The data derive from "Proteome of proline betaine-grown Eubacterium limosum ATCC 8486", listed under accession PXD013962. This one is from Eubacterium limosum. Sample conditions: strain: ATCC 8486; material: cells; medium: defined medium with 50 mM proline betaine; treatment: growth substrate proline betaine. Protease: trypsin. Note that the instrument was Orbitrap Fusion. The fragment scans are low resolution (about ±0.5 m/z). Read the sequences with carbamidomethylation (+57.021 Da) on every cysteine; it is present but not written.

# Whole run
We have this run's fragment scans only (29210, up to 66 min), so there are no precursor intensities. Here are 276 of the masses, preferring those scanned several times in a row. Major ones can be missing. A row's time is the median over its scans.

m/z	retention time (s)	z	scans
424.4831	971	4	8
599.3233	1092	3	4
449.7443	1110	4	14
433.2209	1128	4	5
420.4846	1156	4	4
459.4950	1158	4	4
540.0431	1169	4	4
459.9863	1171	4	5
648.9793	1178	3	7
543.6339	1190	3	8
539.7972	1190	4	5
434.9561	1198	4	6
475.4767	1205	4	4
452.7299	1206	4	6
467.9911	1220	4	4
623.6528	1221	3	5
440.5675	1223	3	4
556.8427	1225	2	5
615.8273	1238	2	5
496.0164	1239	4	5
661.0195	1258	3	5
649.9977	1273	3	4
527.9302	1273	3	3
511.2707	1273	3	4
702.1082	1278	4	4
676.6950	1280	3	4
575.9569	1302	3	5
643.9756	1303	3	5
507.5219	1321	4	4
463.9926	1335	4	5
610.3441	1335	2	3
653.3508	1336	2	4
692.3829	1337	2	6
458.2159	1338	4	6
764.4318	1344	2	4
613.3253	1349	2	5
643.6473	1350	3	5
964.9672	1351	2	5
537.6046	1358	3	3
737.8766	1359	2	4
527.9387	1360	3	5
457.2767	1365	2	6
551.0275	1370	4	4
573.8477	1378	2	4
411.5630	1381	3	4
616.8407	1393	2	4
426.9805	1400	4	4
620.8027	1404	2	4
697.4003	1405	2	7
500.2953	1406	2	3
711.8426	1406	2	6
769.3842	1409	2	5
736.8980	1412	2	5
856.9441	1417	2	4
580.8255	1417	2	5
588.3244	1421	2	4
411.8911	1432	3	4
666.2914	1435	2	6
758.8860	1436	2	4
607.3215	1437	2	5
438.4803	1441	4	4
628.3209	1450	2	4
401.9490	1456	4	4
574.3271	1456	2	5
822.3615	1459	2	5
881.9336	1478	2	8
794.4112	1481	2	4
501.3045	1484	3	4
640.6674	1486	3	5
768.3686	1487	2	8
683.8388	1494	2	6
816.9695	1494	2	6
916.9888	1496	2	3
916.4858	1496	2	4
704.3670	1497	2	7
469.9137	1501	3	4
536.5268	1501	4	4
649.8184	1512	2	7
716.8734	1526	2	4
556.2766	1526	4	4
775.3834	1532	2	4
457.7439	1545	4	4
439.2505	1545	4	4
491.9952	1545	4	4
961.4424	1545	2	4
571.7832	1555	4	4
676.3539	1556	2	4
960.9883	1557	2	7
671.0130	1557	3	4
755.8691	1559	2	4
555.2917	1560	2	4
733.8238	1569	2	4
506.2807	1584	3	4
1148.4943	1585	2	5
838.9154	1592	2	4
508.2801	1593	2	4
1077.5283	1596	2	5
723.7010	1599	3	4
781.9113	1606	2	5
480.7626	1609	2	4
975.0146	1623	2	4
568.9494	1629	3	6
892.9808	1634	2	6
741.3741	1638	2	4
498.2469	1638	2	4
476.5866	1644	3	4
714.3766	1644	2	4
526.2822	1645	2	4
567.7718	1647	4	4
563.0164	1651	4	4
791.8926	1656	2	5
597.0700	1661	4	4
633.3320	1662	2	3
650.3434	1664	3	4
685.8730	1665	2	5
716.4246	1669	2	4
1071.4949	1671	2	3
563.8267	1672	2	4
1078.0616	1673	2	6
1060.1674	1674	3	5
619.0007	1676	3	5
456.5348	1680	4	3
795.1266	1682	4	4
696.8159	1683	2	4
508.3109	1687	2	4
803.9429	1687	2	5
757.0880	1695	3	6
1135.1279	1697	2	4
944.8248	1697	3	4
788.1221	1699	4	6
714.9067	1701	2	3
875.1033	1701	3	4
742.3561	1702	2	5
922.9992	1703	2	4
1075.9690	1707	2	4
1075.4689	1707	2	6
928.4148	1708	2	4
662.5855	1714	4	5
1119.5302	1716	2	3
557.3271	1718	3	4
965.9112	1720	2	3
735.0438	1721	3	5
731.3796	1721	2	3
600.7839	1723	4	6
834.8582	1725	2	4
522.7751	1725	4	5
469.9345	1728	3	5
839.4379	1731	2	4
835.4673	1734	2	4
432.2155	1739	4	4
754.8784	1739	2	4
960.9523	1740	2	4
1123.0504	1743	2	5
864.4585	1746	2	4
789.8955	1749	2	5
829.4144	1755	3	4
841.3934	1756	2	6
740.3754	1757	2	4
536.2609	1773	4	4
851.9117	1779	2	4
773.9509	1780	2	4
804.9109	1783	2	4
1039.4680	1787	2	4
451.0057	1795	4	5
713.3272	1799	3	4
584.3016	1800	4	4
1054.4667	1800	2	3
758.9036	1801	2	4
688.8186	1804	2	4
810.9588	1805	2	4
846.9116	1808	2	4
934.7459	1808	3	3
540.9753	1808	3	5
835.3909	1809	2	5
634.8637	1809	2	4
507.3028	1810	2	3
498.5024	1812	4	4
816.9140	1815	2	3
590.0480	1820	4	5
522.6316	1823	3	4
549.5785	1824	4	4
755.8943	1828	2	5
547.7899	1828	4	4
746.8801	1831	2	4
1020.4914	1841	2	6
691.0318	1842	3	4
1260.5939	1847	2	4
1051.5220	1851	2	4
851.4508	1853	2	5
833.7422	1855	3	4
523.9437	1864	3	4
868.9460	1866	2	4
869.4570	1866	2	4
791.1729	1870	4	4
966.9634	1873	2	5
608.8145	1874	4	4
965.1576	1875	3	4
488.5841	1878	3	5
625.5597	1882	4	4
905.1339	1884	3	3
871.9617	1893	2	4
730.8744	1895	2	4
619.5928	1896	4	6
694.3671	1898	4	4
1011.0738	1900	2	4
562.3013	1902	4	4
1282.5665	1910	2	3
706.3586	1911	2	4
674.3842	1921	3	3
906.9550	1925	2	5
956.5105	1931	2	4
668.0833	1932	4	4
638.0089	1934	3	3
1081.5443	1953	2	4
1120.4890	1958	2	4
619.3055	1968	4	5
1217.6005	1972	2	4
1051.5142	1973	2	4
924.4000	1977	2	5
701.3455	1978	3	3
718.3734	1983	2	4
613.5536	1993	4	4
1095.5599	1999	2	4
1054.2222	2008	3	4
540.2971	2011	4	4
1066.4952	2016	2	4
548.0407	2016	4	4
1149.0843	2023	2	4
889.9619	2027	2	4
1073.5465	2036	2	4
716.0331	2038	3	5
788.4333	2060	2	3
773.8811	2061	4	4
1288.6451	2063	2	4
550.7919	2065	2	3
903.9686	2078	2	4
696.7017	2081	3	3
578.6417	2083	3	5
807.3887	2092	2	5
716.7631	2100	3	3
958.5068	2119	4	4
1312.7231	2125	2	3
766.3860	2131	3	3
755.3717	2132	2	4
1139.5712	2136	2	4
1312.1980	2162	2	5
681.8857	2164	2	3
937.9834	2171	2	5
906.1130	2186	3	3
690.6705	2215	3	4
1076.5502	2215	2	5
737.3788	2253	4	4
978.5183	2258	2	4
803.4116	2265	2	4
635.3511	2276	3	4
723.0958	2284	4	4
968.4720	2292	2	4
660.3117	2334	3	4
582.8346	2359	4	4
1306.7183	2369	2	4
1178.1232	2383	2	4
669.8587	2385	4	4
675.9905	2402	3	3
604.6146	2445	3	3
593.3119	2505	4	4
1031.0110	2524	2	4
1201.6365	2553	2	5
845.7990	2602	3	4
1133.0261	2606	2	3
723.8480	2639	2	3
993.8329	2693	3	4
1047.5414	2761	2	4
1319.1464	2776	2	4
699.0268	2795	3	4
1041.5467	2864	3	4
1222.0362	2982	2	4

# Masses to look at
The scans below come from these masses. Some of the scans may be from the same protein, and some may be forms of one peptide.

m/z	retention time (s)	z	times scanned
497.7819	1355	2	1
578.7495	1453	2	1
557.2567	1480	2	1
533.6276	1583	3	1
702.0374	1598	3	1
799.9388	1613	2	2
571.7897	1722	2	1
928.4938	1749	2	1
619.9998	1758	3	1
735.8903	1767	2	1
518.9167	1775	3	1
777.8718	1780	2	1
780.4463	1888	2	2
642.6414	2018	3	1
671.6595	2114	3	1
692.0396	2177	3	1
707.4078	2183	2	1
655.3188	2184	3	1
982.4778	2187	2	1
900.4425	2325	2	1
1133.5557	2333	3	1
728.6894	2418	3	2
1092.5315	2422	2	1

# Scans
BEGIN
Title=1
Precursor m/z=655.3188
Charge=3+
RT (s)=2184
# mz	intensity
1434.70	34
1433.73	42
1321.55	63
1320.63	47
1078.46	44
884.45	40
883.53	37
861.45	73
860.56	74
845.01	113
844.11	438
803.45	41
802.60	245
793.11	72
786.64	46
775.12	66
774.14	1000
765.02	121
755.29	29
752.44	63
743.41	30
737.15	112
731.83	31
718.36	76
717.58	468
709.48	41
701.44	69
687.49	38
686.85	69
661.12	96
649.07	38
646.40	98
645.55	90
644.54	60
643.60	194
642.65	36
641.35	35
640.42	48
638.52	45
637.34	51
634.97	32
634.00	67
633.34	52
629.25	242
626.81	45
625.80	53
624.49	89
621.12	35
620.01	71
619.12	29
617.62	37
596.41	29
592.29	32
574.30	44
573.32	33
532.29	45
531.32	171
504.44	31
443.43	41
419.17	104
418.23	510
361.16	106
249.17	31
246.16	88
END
Matched peaks:
* 246.16 = y2
* 361.16 = y3
* 418.23 = y4
* 531.32 = y5
* 686.85 = y14^2+
* 752.44 = y15^2+
* 592.29 = b5
* 1078.46 = b11
* 596.41 = b12^2+
* 1320.63 = b13
* 661.12 = b13^2+
* 1433.73 = b14
* 717.58 = b14^2+
* 774.14 = b15^2+
* 802.60 = b16^2+
* 574.30 = b5-18
* 765.02 = b15-18^2+
* 419.17 = y4 isotope
* 532.29 = y5 isotope
* 1434.70 = b14 isotope
Potential peptides:
1. EIAFMGGDGAELELIGDAR	0.99

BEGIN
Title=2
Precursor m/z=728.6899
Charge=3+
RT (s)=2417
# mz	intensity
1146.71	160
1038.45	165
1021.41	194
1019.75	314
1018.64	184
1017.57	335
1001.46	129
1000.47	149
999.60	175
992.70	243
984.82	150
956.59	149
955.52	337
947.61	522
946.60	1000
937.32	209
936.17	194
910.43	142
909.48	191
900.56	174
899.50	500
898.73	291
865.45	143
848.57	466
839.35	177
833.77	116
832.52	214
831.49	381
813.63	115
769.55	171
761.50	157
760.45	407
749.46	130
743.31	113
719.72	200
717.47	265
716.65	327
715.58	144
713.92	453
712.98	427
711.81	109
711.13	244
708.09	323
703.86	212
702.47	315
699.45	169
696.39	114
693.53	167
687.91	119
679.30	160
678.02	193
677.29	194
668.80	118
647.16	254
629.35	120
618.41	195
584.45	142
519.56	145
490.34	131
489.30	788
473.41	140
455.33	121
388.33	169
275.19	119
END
Matched peaks:
* 275.19 = y2
* 388.33 = y3
* 489.30 = y4
* 618.41 = y5
* 749.46 = y6
* 909.48 = y7
* 455.33 = y7^2+
* 1038.45 = y8
* 584.45 = y9^2+
* 677.29 = y11^2+
* 712.98 = y12^2+
* 769.55 = y13^2+
* 936.17 = y16^2+
* 992.70 = y17^2+
* 760.45 = b7
* 831.49 = b8
* 1017.57 = b10
* 1146.71 = b11
* 848.57 = b15^2+
* 955.52 = b17^2+
* 1019.75 = b18^2+
* 1021.41 = y8-17
* 999.60 = b10-18
* 839.35 = b15-18^2+
* 946.60 = b17-18^2+
* 629.35 = b6-18 or b12-18^2+
* 490.34 = y4 isotope
* 761.50 = b7 isotope
* 832.52 = b8 isotope
* 910.43 = y7 isotope
* 1018.64 = b10 isotope
Potential peptides:
1. ISLGFEIASVEECMETLQK	0.99

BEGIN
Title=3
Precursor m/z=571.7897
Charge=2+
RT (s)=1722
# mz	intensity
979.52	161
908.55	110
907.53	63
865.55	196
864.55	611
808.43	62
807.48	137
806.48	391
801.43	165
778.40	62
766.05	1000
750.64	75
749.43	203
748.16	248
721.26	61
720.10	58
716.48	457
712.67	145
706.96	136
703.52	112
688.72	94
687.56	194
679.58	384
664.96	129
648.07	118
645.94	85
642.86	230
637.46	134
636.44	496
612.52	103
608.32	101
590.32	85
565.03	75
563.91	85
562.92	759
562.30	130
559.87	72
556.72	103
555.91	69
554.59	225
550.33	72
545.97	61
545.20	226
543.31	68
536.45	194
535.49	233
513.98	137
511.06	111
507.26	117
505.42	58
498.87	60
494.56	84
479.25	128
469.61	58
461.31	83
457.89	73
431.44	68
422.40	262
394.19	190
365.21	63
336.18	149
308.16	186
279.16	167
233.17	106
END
Matched peaks:
* 365.21 = y3
* 422.40 = y4
* 535.49 = y5
* 636.44 = y6
* 749.43 = y7
* 864.55 = y8
* 979.52 = y9
* 279.16 = b2
* 394.19 = b3
* 507.26 = b4
* 608.32 = b5
* 721.26 = b6
* 778.40 = b7
* 590.32 = b5-18
* 907.53 = b8-18
* 479.25 = a4
* 562.92 = p-18^2+
* 637.46 = y6 isotope
* 865.55 = y8 isotope
Potential peptides:
1. YDDLTIGFAK	0.99

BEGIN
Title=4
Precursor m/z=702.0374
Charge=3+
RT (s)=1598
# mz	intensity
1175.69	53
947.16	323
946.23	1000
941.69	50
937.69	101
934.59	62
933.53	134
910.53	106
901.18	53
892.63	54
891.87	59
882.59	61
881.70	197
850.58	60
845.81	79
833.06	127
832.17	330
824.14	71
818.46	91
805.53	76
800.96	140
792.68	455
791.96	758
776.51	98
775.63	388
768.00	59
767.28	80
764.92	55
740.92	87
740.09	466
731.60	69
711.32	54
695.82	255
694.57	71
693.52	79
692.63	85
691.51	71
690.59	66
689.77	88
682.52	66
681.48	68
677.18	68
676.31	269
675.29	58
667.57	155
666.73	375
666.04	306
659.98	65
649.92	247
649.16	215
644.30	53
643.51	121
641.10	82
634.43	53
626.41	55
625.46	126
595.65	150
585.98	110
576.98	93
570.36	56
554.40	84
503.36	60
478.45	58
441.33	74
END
Matched peaks: no ion series assigned
Potential peptides: no confident match

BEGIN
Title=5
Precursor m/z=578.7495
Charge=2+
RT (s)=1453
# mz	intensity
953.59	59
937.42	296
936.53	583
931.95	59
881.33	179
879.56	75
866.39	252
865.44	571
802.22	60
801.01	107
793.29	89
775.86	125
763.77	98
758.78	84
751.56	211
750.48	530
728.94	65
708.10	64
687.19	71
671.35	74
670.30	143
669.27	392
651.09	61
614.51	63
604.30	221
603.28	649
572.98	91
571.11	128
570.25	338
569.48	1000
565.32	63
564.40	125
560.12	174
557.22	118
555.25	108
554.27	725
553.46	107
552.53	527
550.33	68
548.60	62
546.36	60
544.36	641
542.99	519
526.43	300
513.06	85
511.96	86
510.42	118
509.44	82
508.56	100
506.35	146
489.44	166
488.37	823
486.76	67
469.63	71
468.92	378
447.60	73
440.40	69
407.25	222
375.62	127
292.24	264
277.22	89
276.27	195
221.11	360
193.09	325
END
Matched peaks:
* 276.27 = y2
* 488.37 = y4
* 603.28 = y5
* 750.48 = y6
* 865.44 = y7
* 936.53 = y8
* 468.92 = y8^2+
* 550.33 = y9^2+
* 221.11 = b2
* 292.24 = b3
* 407.25 = b4
* 554.27 = b5
* 669.27 = b6
* 881.33 = b8
* 193.09 = a2
* 569.48 = p-18^2+
* 489.44 = y4 isotope
* 555.25 = b5 isotope
* 604.30 = y5 isotope
* 670.30 = b6 isotope
* 751.56 = y6 isotope
* 866.39 = y7 isotope
* 937.42 = y8 isotope
Potential peptides:
1. GYADFDPDTR	0.99

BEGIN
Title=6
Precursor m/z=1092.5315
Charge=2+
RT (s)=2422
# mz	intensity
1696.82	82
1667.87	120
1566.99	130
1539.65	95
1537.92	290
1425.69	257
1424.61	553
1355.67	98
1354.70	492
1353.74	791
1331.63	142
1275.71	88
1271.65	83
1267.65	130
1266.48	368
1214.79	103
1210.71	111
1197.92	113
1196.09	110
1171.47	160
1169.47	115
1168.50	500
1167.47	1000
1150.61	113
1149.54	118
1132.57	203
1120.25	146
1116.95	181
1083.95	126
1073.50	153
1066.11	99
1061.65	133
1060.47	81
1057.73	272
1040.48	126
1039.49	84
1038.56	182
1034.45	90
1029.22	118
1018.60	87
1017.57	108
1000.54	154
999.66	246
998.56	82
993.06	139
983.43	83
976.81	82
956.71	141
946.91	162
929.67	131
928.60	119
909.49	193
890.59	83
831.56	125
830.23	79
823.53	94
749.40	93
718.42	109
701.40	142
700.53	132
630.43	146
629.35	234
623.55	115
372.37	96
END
Same neutral mass as scan 2, in a different charge state and at about the same time. The peaks in common include that scan's b8, b10, y6, y7 and y8.
Matched peaks:
* 749.40 = y6
* 909.49 = y7
* 1038.56 = y8
* 1167.47 = y9
* 1266.48 = y10
* 1353.74 = y11
* 1424.61 = y12
* 1537.92 = y13
* 831.56 = b8
* 1017.57 = b10
* 1275.71 = b12
* 1149.54 = y9-18
* 629.35 = b6-18
* 999.66 = b10-18
* 1000.54 = b10-18 isotope
* 1018.60 = b10 isotope
* 1039.49 = y8 isotope
* 1168.50 = y9 isotope
* 1267.65 = y10 isotope
* 1354.70 = y11 isotope
* 1425.69 = y12 isotope
Potential peptides:
1. ISLGFEIASVEECMETLQK	0.99

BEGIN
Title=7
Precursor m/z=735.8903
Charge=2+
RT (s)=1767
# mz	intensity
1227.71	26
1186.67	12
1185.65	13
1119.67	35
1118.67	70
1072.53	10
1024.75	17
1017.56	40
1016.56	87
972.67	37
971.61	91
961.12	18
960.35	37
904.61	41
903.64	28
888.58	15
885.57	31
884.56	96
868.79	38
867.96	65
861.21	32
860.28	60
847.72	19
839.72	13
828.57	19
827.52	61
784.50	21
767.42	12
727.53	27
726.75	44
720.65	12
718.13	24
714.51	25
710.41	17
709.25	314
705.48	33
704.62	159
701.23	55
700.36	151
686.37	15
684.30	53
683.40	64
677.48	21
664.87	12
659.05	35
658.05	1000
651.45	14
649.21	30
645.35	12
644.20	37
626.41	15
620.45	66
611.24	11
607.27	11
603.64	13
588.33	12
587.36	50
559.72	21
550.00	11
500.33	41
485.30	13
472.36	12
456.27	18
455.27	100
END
Matched peaks:
* 455.27 = y4
* 827.52 = y7
* 884.56 = y8
* 971.61 = y9
* 1118.67 = y10
* 658.05 = y12^2+
* 500.33 = b5
* 587.36 = b6
* 1016.56 = b10
* 1227.71 = b12
* 456.27 = y4 isotope
* 588.33 = b6 isotope
* 828.57 = y7 isotope
* 885.57 = y8 isotope
* 972.67 = y9 isotope
* 1017.56 = b10 isotope
* 1119.67 = y10 isotope
Potential peptides:
1. GVPVFSGPFQPNPK	0.99

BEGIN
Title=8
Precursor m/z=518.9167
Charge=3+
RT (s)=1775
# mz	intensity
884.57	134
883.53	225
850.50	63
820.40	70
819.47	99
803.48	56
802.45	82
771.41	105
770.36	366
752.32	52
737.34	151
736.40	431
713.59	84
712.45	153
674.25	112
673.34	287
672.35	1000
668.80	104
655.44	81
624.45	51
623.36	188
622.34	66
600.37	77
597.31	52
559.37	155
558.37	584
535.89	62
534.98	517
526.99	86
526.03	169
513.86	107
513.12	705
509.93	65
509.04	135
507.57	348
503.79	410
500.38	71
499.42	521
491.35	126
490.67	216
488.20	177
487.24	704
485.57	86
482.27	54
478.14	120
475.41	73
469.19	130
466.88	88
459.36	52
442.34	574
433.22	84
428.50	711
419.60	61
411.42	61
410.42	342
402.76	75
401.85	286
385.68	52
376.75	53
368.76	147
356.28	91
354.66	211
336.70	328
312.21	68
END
Matched peaks:
* 356.28 = y3
* 487.24 = y4
* 558.37 = y5
* 672.35 = y6
* 336.70 = y6^2+
* 819.47 = y7
* 410.42 = y7^2+
* 466.88 = y8^2+
* 623.36 = b5
* 312.21 = b5^2+
* 736.40 = b6
* 368.76 = b6^2+
* 883.53 = b7
* 442.34 = b7^2+
* 499.42 = b8^2+
* 534.98 = b9^2+
* 600.37 = b10^2+
* 668.80 = b11^2+
* 802.45 = y7-17
* 526.03 = b9-18^2+
* 712.45 = b12^2+ or y12-18^2+
* 513.12 = p-18^3+
* 488.20 = y4 isotope
* 559.37 = y5 isotope
* 624.45 = b5 isotope
* 673.34 = y6 isotope
* 737.34 = b6 isotope
* 884.57 = b7 isotope
Potential peptides:
1. IQHEDIFNAMHSI	0.99

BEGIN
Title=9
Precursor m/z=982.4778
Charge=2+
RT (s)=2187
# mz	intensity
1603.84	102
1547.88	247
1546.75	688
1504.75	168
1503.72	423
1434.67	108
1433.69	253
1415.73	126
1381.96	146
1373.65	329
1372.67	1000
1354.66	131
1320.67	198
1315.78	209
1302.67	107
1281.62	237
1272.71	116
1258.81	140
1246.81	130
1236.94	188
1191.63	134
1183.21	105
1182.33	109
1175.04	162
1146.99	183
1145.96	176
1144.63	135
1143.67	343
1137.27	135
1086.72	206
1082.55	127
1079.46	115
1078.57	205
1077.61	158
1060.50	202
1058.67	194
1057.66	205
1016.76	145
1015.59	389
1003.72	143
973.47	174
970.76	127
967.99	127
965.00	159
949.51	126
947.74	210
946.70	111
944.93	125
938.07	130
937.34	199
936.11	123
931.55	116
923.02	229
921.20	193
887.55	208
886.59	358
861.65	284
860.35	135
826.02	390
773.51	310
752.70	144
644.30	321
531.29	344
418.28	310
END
Same neutral mass as scan 1, in a different charge state and at about the same time. Recurring here: that scan's b11, b13, b14, y4, y5 and y15^2+.
Matched peaks:
* 418.28 = y4
* 531.29 = y5
* 644.30 = y6
* 773.51 = y7
* 886.59 = y8
* 1015.59 = y9
* 1086.72 = y10
* 1143.67 = y11
* 1258.81 = y12
* 1315.78 = y13
* 1372.67 = y14
* 1503.72 = y15
* 752.70 = y15^2+
* 826.02 = y16^2+
* 861.65 = y17^2+
* 949.51 = b10
* 1078.57 = b11
* 1191.63 = b12
* 1320.67 = b13
* 1433.69 = b14
* 1546.75 = b15
* 1603.84 = b16
* 860.35 = b9-18
* 1060.50 = b11-18
* 1302.67 = b13-18
* 1415.73 = b14-18
* 973.47 = p-18^2+
* 887.55 = y8 isotope
* 1016.76 = y9 isotope
* 1079.46 = b11 isotope
* 1144.63 = y11 isotope
* 1373.65 = y14 isotope
* 1434.67 = b14 isotope
* 1504.75 = y15 isotope
* 1547.88 = b15 isotope
Potential peptides:
1. EIAFMGGDGAELELIGDAR	0.99

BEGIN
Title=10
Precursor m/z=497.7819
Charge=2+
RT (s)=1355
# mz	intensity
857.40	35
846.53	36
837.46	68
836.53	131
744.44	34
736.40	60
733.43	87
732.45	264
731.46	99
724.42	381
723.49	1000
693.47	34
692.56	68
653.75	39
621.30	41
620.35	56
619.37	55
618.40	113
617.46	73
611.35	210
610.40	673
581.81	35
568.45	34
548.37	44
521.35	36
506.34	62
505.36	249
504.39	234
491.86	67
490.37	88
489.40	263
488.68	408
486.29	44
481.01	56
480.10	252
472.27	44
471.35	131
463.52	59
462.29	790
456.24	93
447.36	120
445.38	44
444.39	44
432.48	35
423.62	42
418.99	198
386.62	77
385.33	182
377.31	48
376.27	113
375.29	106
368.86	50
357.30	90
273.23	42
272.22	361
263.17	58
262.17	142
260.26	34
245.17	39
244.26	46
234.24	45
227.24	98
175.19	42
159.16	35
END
Matched peaks:
* 234.24 = y2
* 447.36 = y4
* 610.40 = y5
* 723.49 = y6
* 836.53 = y7
* 418.99 = y7^2+
* 159.16 = b2
* 272.22 = b3
* 385.33 = b4
* 548.37 = b5
* 744.44 = b7-17
* 244.26 = a3
* 357.30 = a4
* 488.68 = p-18^2+
* 611.35 = y5 isotope
* 724.42 = y6 isotope
* 837.46 = y7 isotope
Potential peptides:
1. TGIIYNVSK	0.99

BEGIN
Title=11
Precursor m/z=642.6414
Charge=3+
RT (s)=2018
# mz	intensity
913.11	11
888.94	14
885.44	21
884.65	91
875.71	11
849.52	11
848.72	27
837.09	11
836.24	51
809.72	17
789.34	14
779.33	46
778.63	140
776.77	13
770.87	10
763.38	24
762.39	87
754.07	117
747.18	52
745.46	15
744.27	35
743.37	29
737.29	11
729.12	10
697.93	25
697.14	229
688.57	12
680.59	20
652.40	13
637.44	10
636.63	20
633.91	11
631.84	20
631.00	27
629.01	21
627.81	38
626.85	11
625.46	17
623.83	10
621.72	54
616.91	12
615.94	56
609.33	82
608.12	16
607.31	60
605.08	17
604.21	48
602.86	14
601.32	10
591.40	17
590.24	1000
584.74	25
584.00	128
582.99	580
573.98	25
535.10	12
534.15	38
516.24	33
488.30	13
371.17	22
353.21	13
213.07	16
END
Matched peaks:
* 582.99 = y10^2+
* 697.14 = y12^2+
* 778.63 = y13^2+
* 836.24 = y14^2+
* 884.65 = y15^2+
* 590.24 = y15^3+
* 609.33 = y16^3+
* 371.17 = b4
* 762.39 = b7
* 516.24 = b5-18
* 744.27 = b7-18
* 745.46 = b7-18 isotope
* 763.38 = b7 isotope
Potential peptides:
1. TGPDYIDPMFHTFVTGK	0.99

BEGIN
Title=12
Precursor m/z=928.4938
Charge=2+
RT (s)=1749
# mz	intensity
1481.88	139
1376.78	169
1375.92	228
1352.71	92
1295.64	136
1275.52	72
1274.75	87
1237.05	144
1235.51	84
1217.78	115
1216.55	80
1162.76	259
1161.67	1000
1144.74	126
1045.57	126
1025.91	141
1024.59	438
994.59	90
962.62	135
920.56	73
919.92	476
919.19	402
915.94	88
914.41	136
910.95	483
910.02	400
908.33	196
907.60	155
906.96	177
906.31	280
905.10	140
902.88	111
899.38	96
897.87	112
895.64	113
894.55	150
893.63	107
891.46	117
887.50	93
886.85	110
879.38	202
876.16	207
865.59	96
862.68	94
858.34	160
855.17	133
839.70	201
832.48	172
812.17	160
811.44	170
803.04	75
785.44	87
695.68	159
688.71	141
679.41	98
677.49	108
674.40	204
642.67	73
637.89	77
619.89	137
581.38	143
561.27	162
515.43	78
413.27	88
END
Matched peaks:
* 561.27 = y5
* 674.40 = y6
* 811.44 = y7
* 1024.59 = y9
* 1161.67 = y10
* 581.38 = y10^2+
* 1274.75 = y11
* 637.89 = y11^2+
* 1375.92 = y12
* 688.71 = y12^2+
* 855.17 = y15^2+
* 832.48 = b7
* 1045.57 = b9
* 1295.64 = b11
* 1352.71 = b12
* 1481.88 = b13
* 677.49 = b6-18
* 919.92 = p-18^2+
* 1162.76 = y10 isotope
* 1376.78 = y12 isotope
Potential peptides:
1. FSFVTIHVNHLGESIR	0.99

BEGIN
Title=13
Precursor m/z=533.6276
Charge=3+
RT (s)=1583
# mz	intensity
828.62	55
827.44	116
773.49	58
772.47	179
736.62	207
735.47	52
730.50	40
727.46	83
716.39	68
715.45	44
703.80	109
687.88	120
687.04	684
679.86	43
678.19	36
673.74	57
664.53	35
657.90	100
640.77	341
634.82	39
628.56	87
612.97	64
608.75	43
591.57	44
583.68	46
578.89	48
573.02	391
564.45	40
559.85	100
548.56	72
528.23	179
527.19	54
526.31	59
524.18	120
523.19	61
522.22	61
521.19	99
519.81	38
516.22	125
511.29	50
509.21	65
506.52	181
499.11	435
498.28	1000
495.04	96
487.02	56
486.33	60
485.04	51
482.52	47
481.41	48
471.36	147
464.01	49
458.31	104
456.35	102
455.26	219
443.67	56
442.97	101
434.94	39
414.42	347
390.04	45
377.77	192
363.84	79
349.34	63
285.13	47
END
Against scan 7, this peptide measures about 128.09 Da heavier. Shared peaks include scan 7's y4, y7 and y12^2+. Moved by the same mass: that scan's b5 to 628.56 (b6 here), b6 to 715.45 (b7 here).
Matched peaks:
* 455.26 = y4
* 730.50 = y6
* 827.44 = y7
* 414.42 = y7^2+
* 442.97 = y8^2+
* 486.33 = y9^2+
* 559.85 = y10^2+
* 657.90 = y12^2+
* 285.13 = b3
* 481.41 = b5
* 628.56 = b6
* 715.45 = b7
* 772.47 = b8
* 573.02 = b11^2+
* 377.77 = b8-18^2+
* 773.49 = b8 isotope
* 828.62 = y7 isotope
Potential peptides:
1. KGVPVFSGPFQPNPK	0.99

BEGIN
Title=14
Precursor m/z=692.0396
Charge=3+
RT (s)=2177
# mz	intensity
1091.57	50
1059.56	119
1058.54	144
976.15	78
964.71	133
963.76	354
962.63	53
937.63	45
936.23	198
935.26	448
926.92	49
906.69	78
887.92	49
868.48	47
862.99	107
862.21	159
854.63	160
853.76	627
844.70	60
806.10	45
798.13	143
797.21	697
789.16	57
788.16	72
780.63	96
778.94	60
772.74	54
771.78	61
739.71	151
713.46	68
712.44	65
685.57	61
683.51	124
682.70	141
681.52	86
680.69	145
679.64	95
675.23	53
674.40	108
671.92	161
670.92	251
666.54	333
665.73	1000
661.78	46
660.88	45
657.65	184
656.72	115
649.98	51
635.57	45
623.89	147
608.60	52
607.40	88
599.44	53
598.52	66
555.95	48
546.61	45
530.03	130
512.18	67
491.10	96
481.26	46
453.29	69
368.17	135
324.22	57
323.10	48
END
Matched peaks:
* 607.40 = y5
* 739.71 = y13^2+
* 797.21 = y14^2+
* 853.76 = y15^2+
* 935.26 = y16^2+
* 623.89 = y16^3+
* 963.76 = y17^2+
* 368.17 = b3
* 481.26 = b4
Potential peptides:
1. FGYIDIDTVINNTPIHIK at M+1	0.90

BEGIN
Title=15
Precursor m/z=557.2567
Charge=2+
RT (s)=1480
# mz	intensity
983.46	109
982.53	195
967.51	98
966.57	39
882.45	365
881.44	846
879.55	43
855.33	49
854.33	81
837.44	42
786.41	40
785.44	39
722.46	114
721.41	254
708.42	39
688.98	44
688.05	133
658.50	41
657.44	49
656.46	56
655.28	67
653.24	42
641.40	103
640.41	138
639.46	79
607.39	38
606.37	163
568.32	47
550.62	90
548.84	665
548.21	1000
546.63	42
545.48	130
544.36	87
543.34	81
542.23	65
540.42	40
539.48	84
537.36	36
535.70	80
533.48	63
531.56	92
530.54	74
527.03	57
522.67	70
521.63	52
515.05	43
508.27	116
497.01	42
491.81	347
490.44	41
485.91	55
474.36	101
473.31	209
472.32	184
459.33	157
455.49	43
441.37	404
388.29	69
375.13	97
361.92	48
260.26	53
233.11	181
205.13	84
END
Matched peaks:
* 260.26 = y2
* 388.29 = y3
* 459.33 = y4
* 606.37 = y5
* 721.41 = y6
* 881.44 = y7
* 441.37 = y7^2+
* 982.53 = y8
* 491.81 = y8^2+
* 233.11 = b2
* 508.27 = b4
* 655.28 = b5
* 854.33 = b7
* 967.51 = b8
* 375.13 = b3-18
* 708.42 = b6-18
* 205.13 = a2
* 548.21 = p-18^2+
* 607.39 = y5 isotope
* 722.46 = y6 isotope
* 855.33 = b7 isotope
* 882.45 = y7 isotope
* 983.46 = y8 isotope
Potential peptides:
1. MTCDFAQLK	0.99

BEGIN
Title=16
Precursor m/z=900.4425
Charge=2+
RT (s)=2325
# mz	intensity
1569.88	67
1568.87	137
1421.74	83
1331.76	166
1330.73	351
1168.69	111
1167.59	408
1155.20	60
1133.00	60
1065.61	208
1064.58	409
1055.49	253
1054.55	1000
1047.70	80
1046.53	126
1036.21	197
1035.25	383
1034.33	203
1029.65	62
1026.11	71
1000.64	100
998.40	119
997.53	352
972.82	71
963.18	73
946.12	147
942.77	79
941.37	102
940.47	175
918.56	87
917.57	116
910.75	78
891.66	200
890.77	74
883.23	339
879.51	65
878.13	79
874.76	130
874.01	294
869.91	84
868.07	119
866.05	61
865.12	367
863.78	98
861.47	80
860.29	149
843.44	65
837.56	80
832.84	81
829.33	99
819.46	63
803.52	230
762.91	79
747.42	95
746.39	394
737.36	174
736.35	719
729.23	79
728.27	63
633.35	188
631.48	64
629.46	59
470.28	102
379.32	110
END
Matched peaks:
* 379.32 = y3
* 736.35 = y6
* 940.47 = y8
* 997.53 = y9
* 1054.55 = y10
* 1167.59 = y11
* 1330.73 = y12
* 470.28 = b5
* 633.35 = b6
* 746.39 = b7
* 803.52 = b8
* 917.57 = b10
* 1064.58 = b11
* 1421.74 = b14
* 1568.87 = b15
* 843.44 = b9-17
* 1046.53 = b11-18
* 891.66 = p-18^2+
* 737.36 = y6 isotope
* 747.42 = b7 isotope
* 918.56 = b10 isotope
* 941.37 = y8 isotope
* 998.40 = y9 isotope
* 1047.70 = b11-18 isotope
* 1055.49 = y10 isotope
* 1065.61 = b11 isotope
* 1168.69 = y11 isotope
* 1331.76 = y12 isotope
* 1569.88 = b15 isotope
Potential peptides:
1. GLDALYIGGGFPEMFGR	0.99

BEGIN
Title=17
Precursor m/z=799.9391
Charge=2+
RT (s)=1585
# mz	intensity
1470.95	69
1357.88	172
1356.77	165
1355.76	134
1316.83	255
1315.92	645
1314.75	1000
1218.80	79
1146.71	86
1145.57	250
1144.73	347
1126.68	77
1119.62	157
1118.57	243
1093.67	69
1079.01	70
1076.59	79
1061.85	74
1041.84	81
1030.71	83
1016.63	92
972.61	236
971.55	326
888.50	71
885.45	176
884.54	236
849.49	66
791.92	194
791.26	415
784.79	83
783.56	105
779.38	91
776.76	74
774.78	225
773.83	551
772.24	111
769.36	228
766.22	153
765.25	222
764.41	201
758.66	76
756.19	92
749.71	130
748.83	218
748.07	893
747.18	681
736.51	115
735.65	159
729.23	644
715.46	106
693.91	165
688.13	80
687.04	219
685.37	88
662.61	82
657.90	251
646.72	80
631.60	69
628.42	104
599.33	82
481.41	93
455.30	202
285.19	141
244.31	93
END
The same neutral mass as scan 13, at another charge and at about the same time. The peaks in common include that scan's b3, b5, b6, b7, y4 and y12^2+.
Matched peaks:
* 244.31 = y2
* 455.30 = y4
* 884.54 = y8
* 971.55 = y9
* 1118.57 = y10
* 1314.75 = y12
* 657.90 = y12^2+
* 1470.95 = y14
* 285.19 = b3
* 481.41 = b5
* 628.42 = b6
* 715.46 = b7
* 1016.63 = b10
* 1144.73 = b11
* 1355.76 = b13
* 1126.68 = b11-18
* 791.26 = p-18^2+
* 972.61 = y9 isotope
* 1119.62 = y10 isotope
* 1145.57 = b11 isotope
* 1315.92 = y12 isotope
Potential peptides:
1. KGVPVFSGPFQPNPK	0.99

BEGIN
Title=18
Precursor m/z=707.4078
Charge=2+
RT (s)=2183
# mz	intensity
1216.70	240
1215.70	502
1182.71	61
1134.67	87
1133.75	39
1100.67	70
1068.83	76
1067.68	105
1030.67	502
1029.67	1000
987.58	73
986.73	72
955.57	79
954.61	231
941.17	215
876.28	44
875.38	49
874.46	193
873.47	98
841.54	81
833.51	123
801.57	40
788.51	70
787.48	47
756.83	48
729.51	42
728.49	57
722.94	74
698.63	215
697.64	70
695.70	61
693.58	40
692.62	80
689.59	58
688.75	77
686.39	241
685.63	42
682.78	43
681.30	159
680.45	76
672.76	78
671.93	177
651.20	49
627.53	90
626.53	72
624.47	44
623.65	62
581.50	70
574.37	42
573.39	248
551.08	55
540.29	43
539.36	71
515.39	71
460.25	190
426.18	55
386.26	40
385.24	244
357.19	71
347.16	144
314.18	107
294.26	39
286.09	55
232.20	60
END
Matched peaks:
* 232.20 = y2
* 347.16 = y3
* 460.25 = y4
* 573.39 = y5
* 686.39 = y6
* 833.51 = y7
* 1029.67 = y9
* 515.39 = y9^2+
* 1100.67 = y10
* 1215.70 = y11
* 314.18 = b3
* 385.24 = b4
* 581.50 = b6
* 728.49 = b7
* 841.54 = b8
* 954.61 = b9
* 1067.68 = b10
* 1182.71 = b11
* 357.19 = a4
* 698.63 = p-18^2+
* 386.26 = b4 isotope
* 574.37 = y5 isotope
* 955.57 = b9 isotope
* 1030.67 = y9 isotope
* 1068.83 = b10 isotope
* 1216.70 = y11 isotope
Potential peptides:
1. VVDAPVFLIIDGR	0.99

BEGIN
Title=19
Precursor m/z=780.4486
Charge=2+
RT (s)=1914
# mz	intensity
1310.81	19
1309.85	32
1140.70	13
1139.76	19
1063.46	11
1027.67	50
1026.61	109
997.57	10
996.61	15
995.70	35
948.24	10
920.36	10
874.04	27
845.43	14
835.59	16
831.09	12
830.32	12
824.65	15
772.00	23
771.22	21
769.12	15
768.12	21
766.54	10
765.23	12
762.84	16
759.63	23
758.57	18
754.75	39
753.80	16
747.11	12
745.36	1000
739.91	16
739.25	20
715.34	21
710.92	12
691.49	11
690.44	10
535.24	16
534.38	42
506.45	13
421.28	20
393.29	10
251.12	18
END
Matched peaks:
* 715.34 = y6
* 1026.61 = y9
* 1309.85 = y12
* 421.28 = b4
* 534.38 = b5
* 535.24 = b5 isotope
* 1027.67 = y9 isotope
* 1310.81 = y12 isotope
Potential peptides:
1. HLGLIPVDELQGLR	0.90

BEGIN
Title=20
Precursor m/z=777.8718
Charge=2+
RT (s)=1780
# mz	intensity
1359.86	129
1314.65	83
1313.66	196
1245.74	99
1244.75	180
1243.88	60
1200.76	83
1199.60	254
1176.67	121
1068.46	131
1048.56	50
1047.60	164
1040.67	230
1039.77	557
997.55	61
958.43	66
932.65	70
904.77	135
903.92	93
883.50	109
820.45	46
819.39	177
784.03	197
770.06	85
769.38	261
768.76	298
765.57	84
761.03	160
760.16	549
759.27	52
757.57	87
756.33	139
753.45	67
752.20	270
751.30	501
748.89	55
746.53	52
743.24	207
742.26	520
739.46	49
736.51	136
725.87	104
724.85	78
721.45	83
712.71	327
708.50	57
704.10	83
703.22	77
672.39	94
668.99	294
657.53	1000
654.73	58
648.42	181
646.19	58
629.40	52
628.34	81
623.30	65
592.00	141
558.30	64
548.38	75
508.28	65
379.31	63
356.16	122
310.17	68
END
Same neutral mass as scan 8, in a different charge state and at about the same time. Shared peaks include scan 8's b5, b6, b7, b11^2+, y3, y5, y6 and y7.
Matched peaks:
* 356.16 = y3
* 558.30 = y5
* 672.39 = y6
* 819.39 = y7
* 932.65 = y8
* 1047.60 = y9
* 1176.67 = y10
* 1313.66 = y11
* 657.53 = y11^2+
* 721.45 = y12^2+
* 379.31 = b3
* 508.28 = b4
* 623.30 = b5
* 736.51 = b6
* 883.50 = b7
* 997.55 = b8
* 1068.46 = b9
* 1199.60 = b10
* 668.99 = b11^2+
* 708.50 = a6
* 712.71 = b12^2+ or y12-18^2+
* 768.76 = p-18^2+
* 820.45 = y7 isotope
* 1048.56 = y9 isotope
* 1200.76 = b10 isotope
* 1314.65 = y11 isotope
Potential peptides:
1. IQHEDIFNAMHSI	0.99

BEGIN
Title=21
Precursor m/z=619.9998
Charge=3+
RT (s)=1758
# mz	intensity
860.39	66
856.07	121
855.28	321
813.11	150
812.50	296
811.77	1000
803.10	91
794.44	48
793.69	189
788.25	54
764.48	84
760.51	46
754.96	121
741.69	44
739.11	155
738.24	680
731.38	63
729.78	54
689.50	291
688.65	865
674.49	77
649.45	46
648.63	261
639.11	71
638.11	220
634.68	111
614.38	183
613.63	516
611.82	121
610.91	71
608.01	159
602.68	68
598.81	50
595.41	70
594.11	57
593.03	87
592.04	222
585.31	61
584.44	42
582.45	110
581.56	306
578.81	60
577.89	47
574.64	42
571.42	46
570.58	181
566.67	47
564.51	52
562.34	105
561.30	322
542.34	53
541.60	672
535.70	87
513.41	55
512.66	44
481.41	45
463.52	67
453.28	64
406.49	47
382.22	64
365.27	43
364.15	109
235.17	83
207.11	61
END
Matched peaks:
* 561.30 = y5
* 674.49 = y6
* 581.56 = y10^2+
* 638.11 = y11^2+
* 688.65 = y12^2+
* 738.24 = y13^2+
* 541.60 = y14^3+
* 855.28 = y15^2+
* 570.58 = y15^3+
* 235.17 = b2
* 382.22 = b3
* 481.41 = b4
* 592.04 = b10^2+
* 648.63 = b11^2+
* 741.69 = b13^2+
* 364.15 = b3-18
* 811.77 = y14^2+ or y7
* 613.63 = p-18^3+
* 562.34 = y5 isotope
Potential peptides:
1. FSFVTIHVNHLGESIR at M+2	0.98

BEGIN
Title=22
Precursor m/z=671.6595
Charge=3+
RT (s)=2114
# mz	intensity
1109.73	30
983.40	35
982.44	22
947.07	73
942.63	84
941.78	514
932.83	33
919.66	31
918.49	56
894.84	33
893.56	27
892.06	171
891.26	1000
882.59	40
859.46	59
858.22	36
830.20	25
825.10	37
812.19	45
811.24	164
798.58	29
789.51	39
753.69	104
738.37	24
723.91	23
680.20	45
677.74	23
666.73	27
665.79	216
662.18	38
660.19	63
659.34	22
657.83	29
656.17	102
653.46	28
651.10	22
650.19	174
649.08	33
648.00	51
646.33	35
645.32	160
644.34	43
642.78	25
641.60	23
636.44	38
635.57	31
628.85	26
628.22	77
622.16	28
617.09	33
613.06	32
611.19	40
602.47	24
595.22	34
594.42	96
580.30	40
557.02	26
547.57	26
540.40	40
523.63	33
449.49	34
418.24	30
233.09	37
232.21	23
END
Compared with scan 15, the neutral mass is about 899.46 Da heavier. Shared peaks include scan 15's b2. Shifted by that mass, divided by the ion's charge: scan 15's y7^2+ to 891.26 (y15^2+ here), y8^2+ to 941.78 (y16^2+ here).
Matched peaks:
* 418.24 = y4
* 918.49 = y8
* 580.30 = y10^2+
* 644.34 = y11^2+
* 753.69 = y13^2+
* 811.24 = y14^2+
* 891.26 = y15^2+
* 594.42 = y15^3+
* 941.78 = y16^2+
* 233.09 = b2
* 665.79 = p-18^3+
* 919.66 = y8 isotope
Potential peptides:
1. MTCDFAQLKEELEALSK	0.99

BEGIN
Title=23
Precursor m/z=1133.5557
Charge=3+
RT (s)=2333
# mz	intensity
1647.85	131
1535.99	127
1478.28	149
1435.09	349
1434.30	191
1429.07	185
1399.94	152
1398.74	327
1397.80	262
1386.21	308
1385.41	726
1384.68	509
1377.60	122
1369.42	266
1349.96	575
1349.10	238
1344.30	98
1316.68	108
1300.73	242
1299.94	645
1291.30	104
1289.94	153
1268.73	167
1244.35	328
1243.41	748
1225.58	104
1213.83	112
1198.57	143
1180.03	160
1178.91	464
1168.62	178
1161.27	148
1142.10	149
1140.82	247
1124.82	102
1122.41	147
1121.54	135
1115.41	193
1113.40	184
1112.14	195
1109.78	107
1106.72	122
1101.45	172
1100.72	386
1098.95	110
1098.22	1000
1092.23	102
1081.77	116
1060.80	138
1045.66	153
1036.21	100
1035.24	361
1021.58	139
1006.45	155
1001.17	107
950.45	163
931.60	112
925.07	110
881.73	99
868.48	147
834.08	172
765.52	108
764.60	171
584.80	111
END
Matched peaks:
* 868.48 = y17^2+
* 1035.24 = y20^2+
* 1100.72 = y21^2+
* 1178.91 = y23^2+
* 1243.41 = y24^2+
* 1299.94 = y25^2+
* 1349.10 = y26^2+
* 1384.68 = y27^2+
* 1434.30 = y28^2+
* 1198.57 = b12
Potential peptides:
1. LSENSVAVIEGVMGLYDGHGLETDVGSSAYLSK at M+1	0.90

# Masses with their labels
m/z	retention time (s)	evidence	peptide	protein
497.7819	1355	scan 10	TGIIYNVSK	UPF0237 protein B2M23_19305 (A0A0U2WTL1)
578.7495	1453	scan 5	GYADFDPDTR	cbiA
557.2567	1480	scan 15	MTCDFAQLK	UPF0237 protein B2M23_19305 (A0A0U2WTL1)
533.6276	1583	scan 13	KGVPVFSGPFQPNPK	VOC family protein (A0ABT5UU17)
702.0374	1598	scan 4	unlabelled	-
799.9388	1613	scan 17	KGVPVFSGPFQPNPK	VOC family protein (A0ABT5UU17)
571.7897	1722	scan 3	YDDLTIGFAK	cbiA
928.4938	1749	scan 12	FSFVTIHVNHLGESIR	VOC family protein (A0ABT5UU17)
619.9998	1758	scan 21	FSFVTIHVNHLGESIR at M+2	VOC family protein (A0ABT5UU17)
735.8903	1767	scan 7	GVPVFSGPFQPNPK	VOC family protein (A0ABT5UU17)
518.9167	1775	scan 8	IQHEDIFNAMHSI	UPF0237 protein B2M23_19305 (A0A0U2WTL1)
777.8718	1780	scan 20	IQHEDIFNAMHSI	UPF0237 protein B2M23_19305 (A0A0U2WTL1)
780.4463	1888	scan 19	HLGLIPVDELQGLR	cbiA
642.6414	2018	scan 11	TGPDYIDPMFHTFVTGK	cbiA
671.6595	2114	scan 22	MTCDFAQLKEELEALSK	UPF0237 protein B2M23_19305 (A0A0U2WTL1)
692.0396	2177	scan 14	FGYIDIDTVINNTPIHIK at M+1	cbiA
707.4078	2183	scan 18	VVDAPVFLIIDGR	cbiA
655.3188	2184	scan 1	EIAFMGGDGAELELIGDAR	VOC family protein (A0ABT5UU17)
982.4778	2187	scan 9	EIAFMGGDGAELELIGDAR	VOC family protein (A0ABT5UU17)
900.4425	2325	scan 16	GLDALYIGGGFPEMFGR	cbiA
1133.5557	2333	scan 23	LSENSVAVIEGVMGLYDGHGLETDVGSSAYLSK at M+1	cbiA
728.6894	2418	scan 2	ISLGFEIASVEECMETLQK	VOC family protein (A0ABT5UU17)
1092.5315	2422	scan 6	ISLGFEIASVEECMETLQK	VOC family protein (A0ABT5UU17)

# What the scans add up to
- Scans 1, 2, 6, 7, 9, 12, 13, 17 and 21: 5 peptides of VOC family protein (PTZ04_19520, A0ABT5UU17). These scans cover residues 19-34, 55-73 and 83-116 of its 136 residues.
- Scans 3, 5, 11, 14, 16, 18, 19 and 23: 8 peptides of Cobyrinate a,c-diamide synthase (cbiA, A0AAC9QV61). These scans cover residues 38-54, 77-122, 134-143, 189-202, 245-254, 290-306 and 369-386 of its 462 residues.
- Scans 8, 10, 15, 20 and 22: 4 peptides of UPF0237 protein B2M23_19305 (B2M23_19305, A0A0U2WTL1). These scans cover residues 13-21, 53-69 and 77-89 of its 89 residues.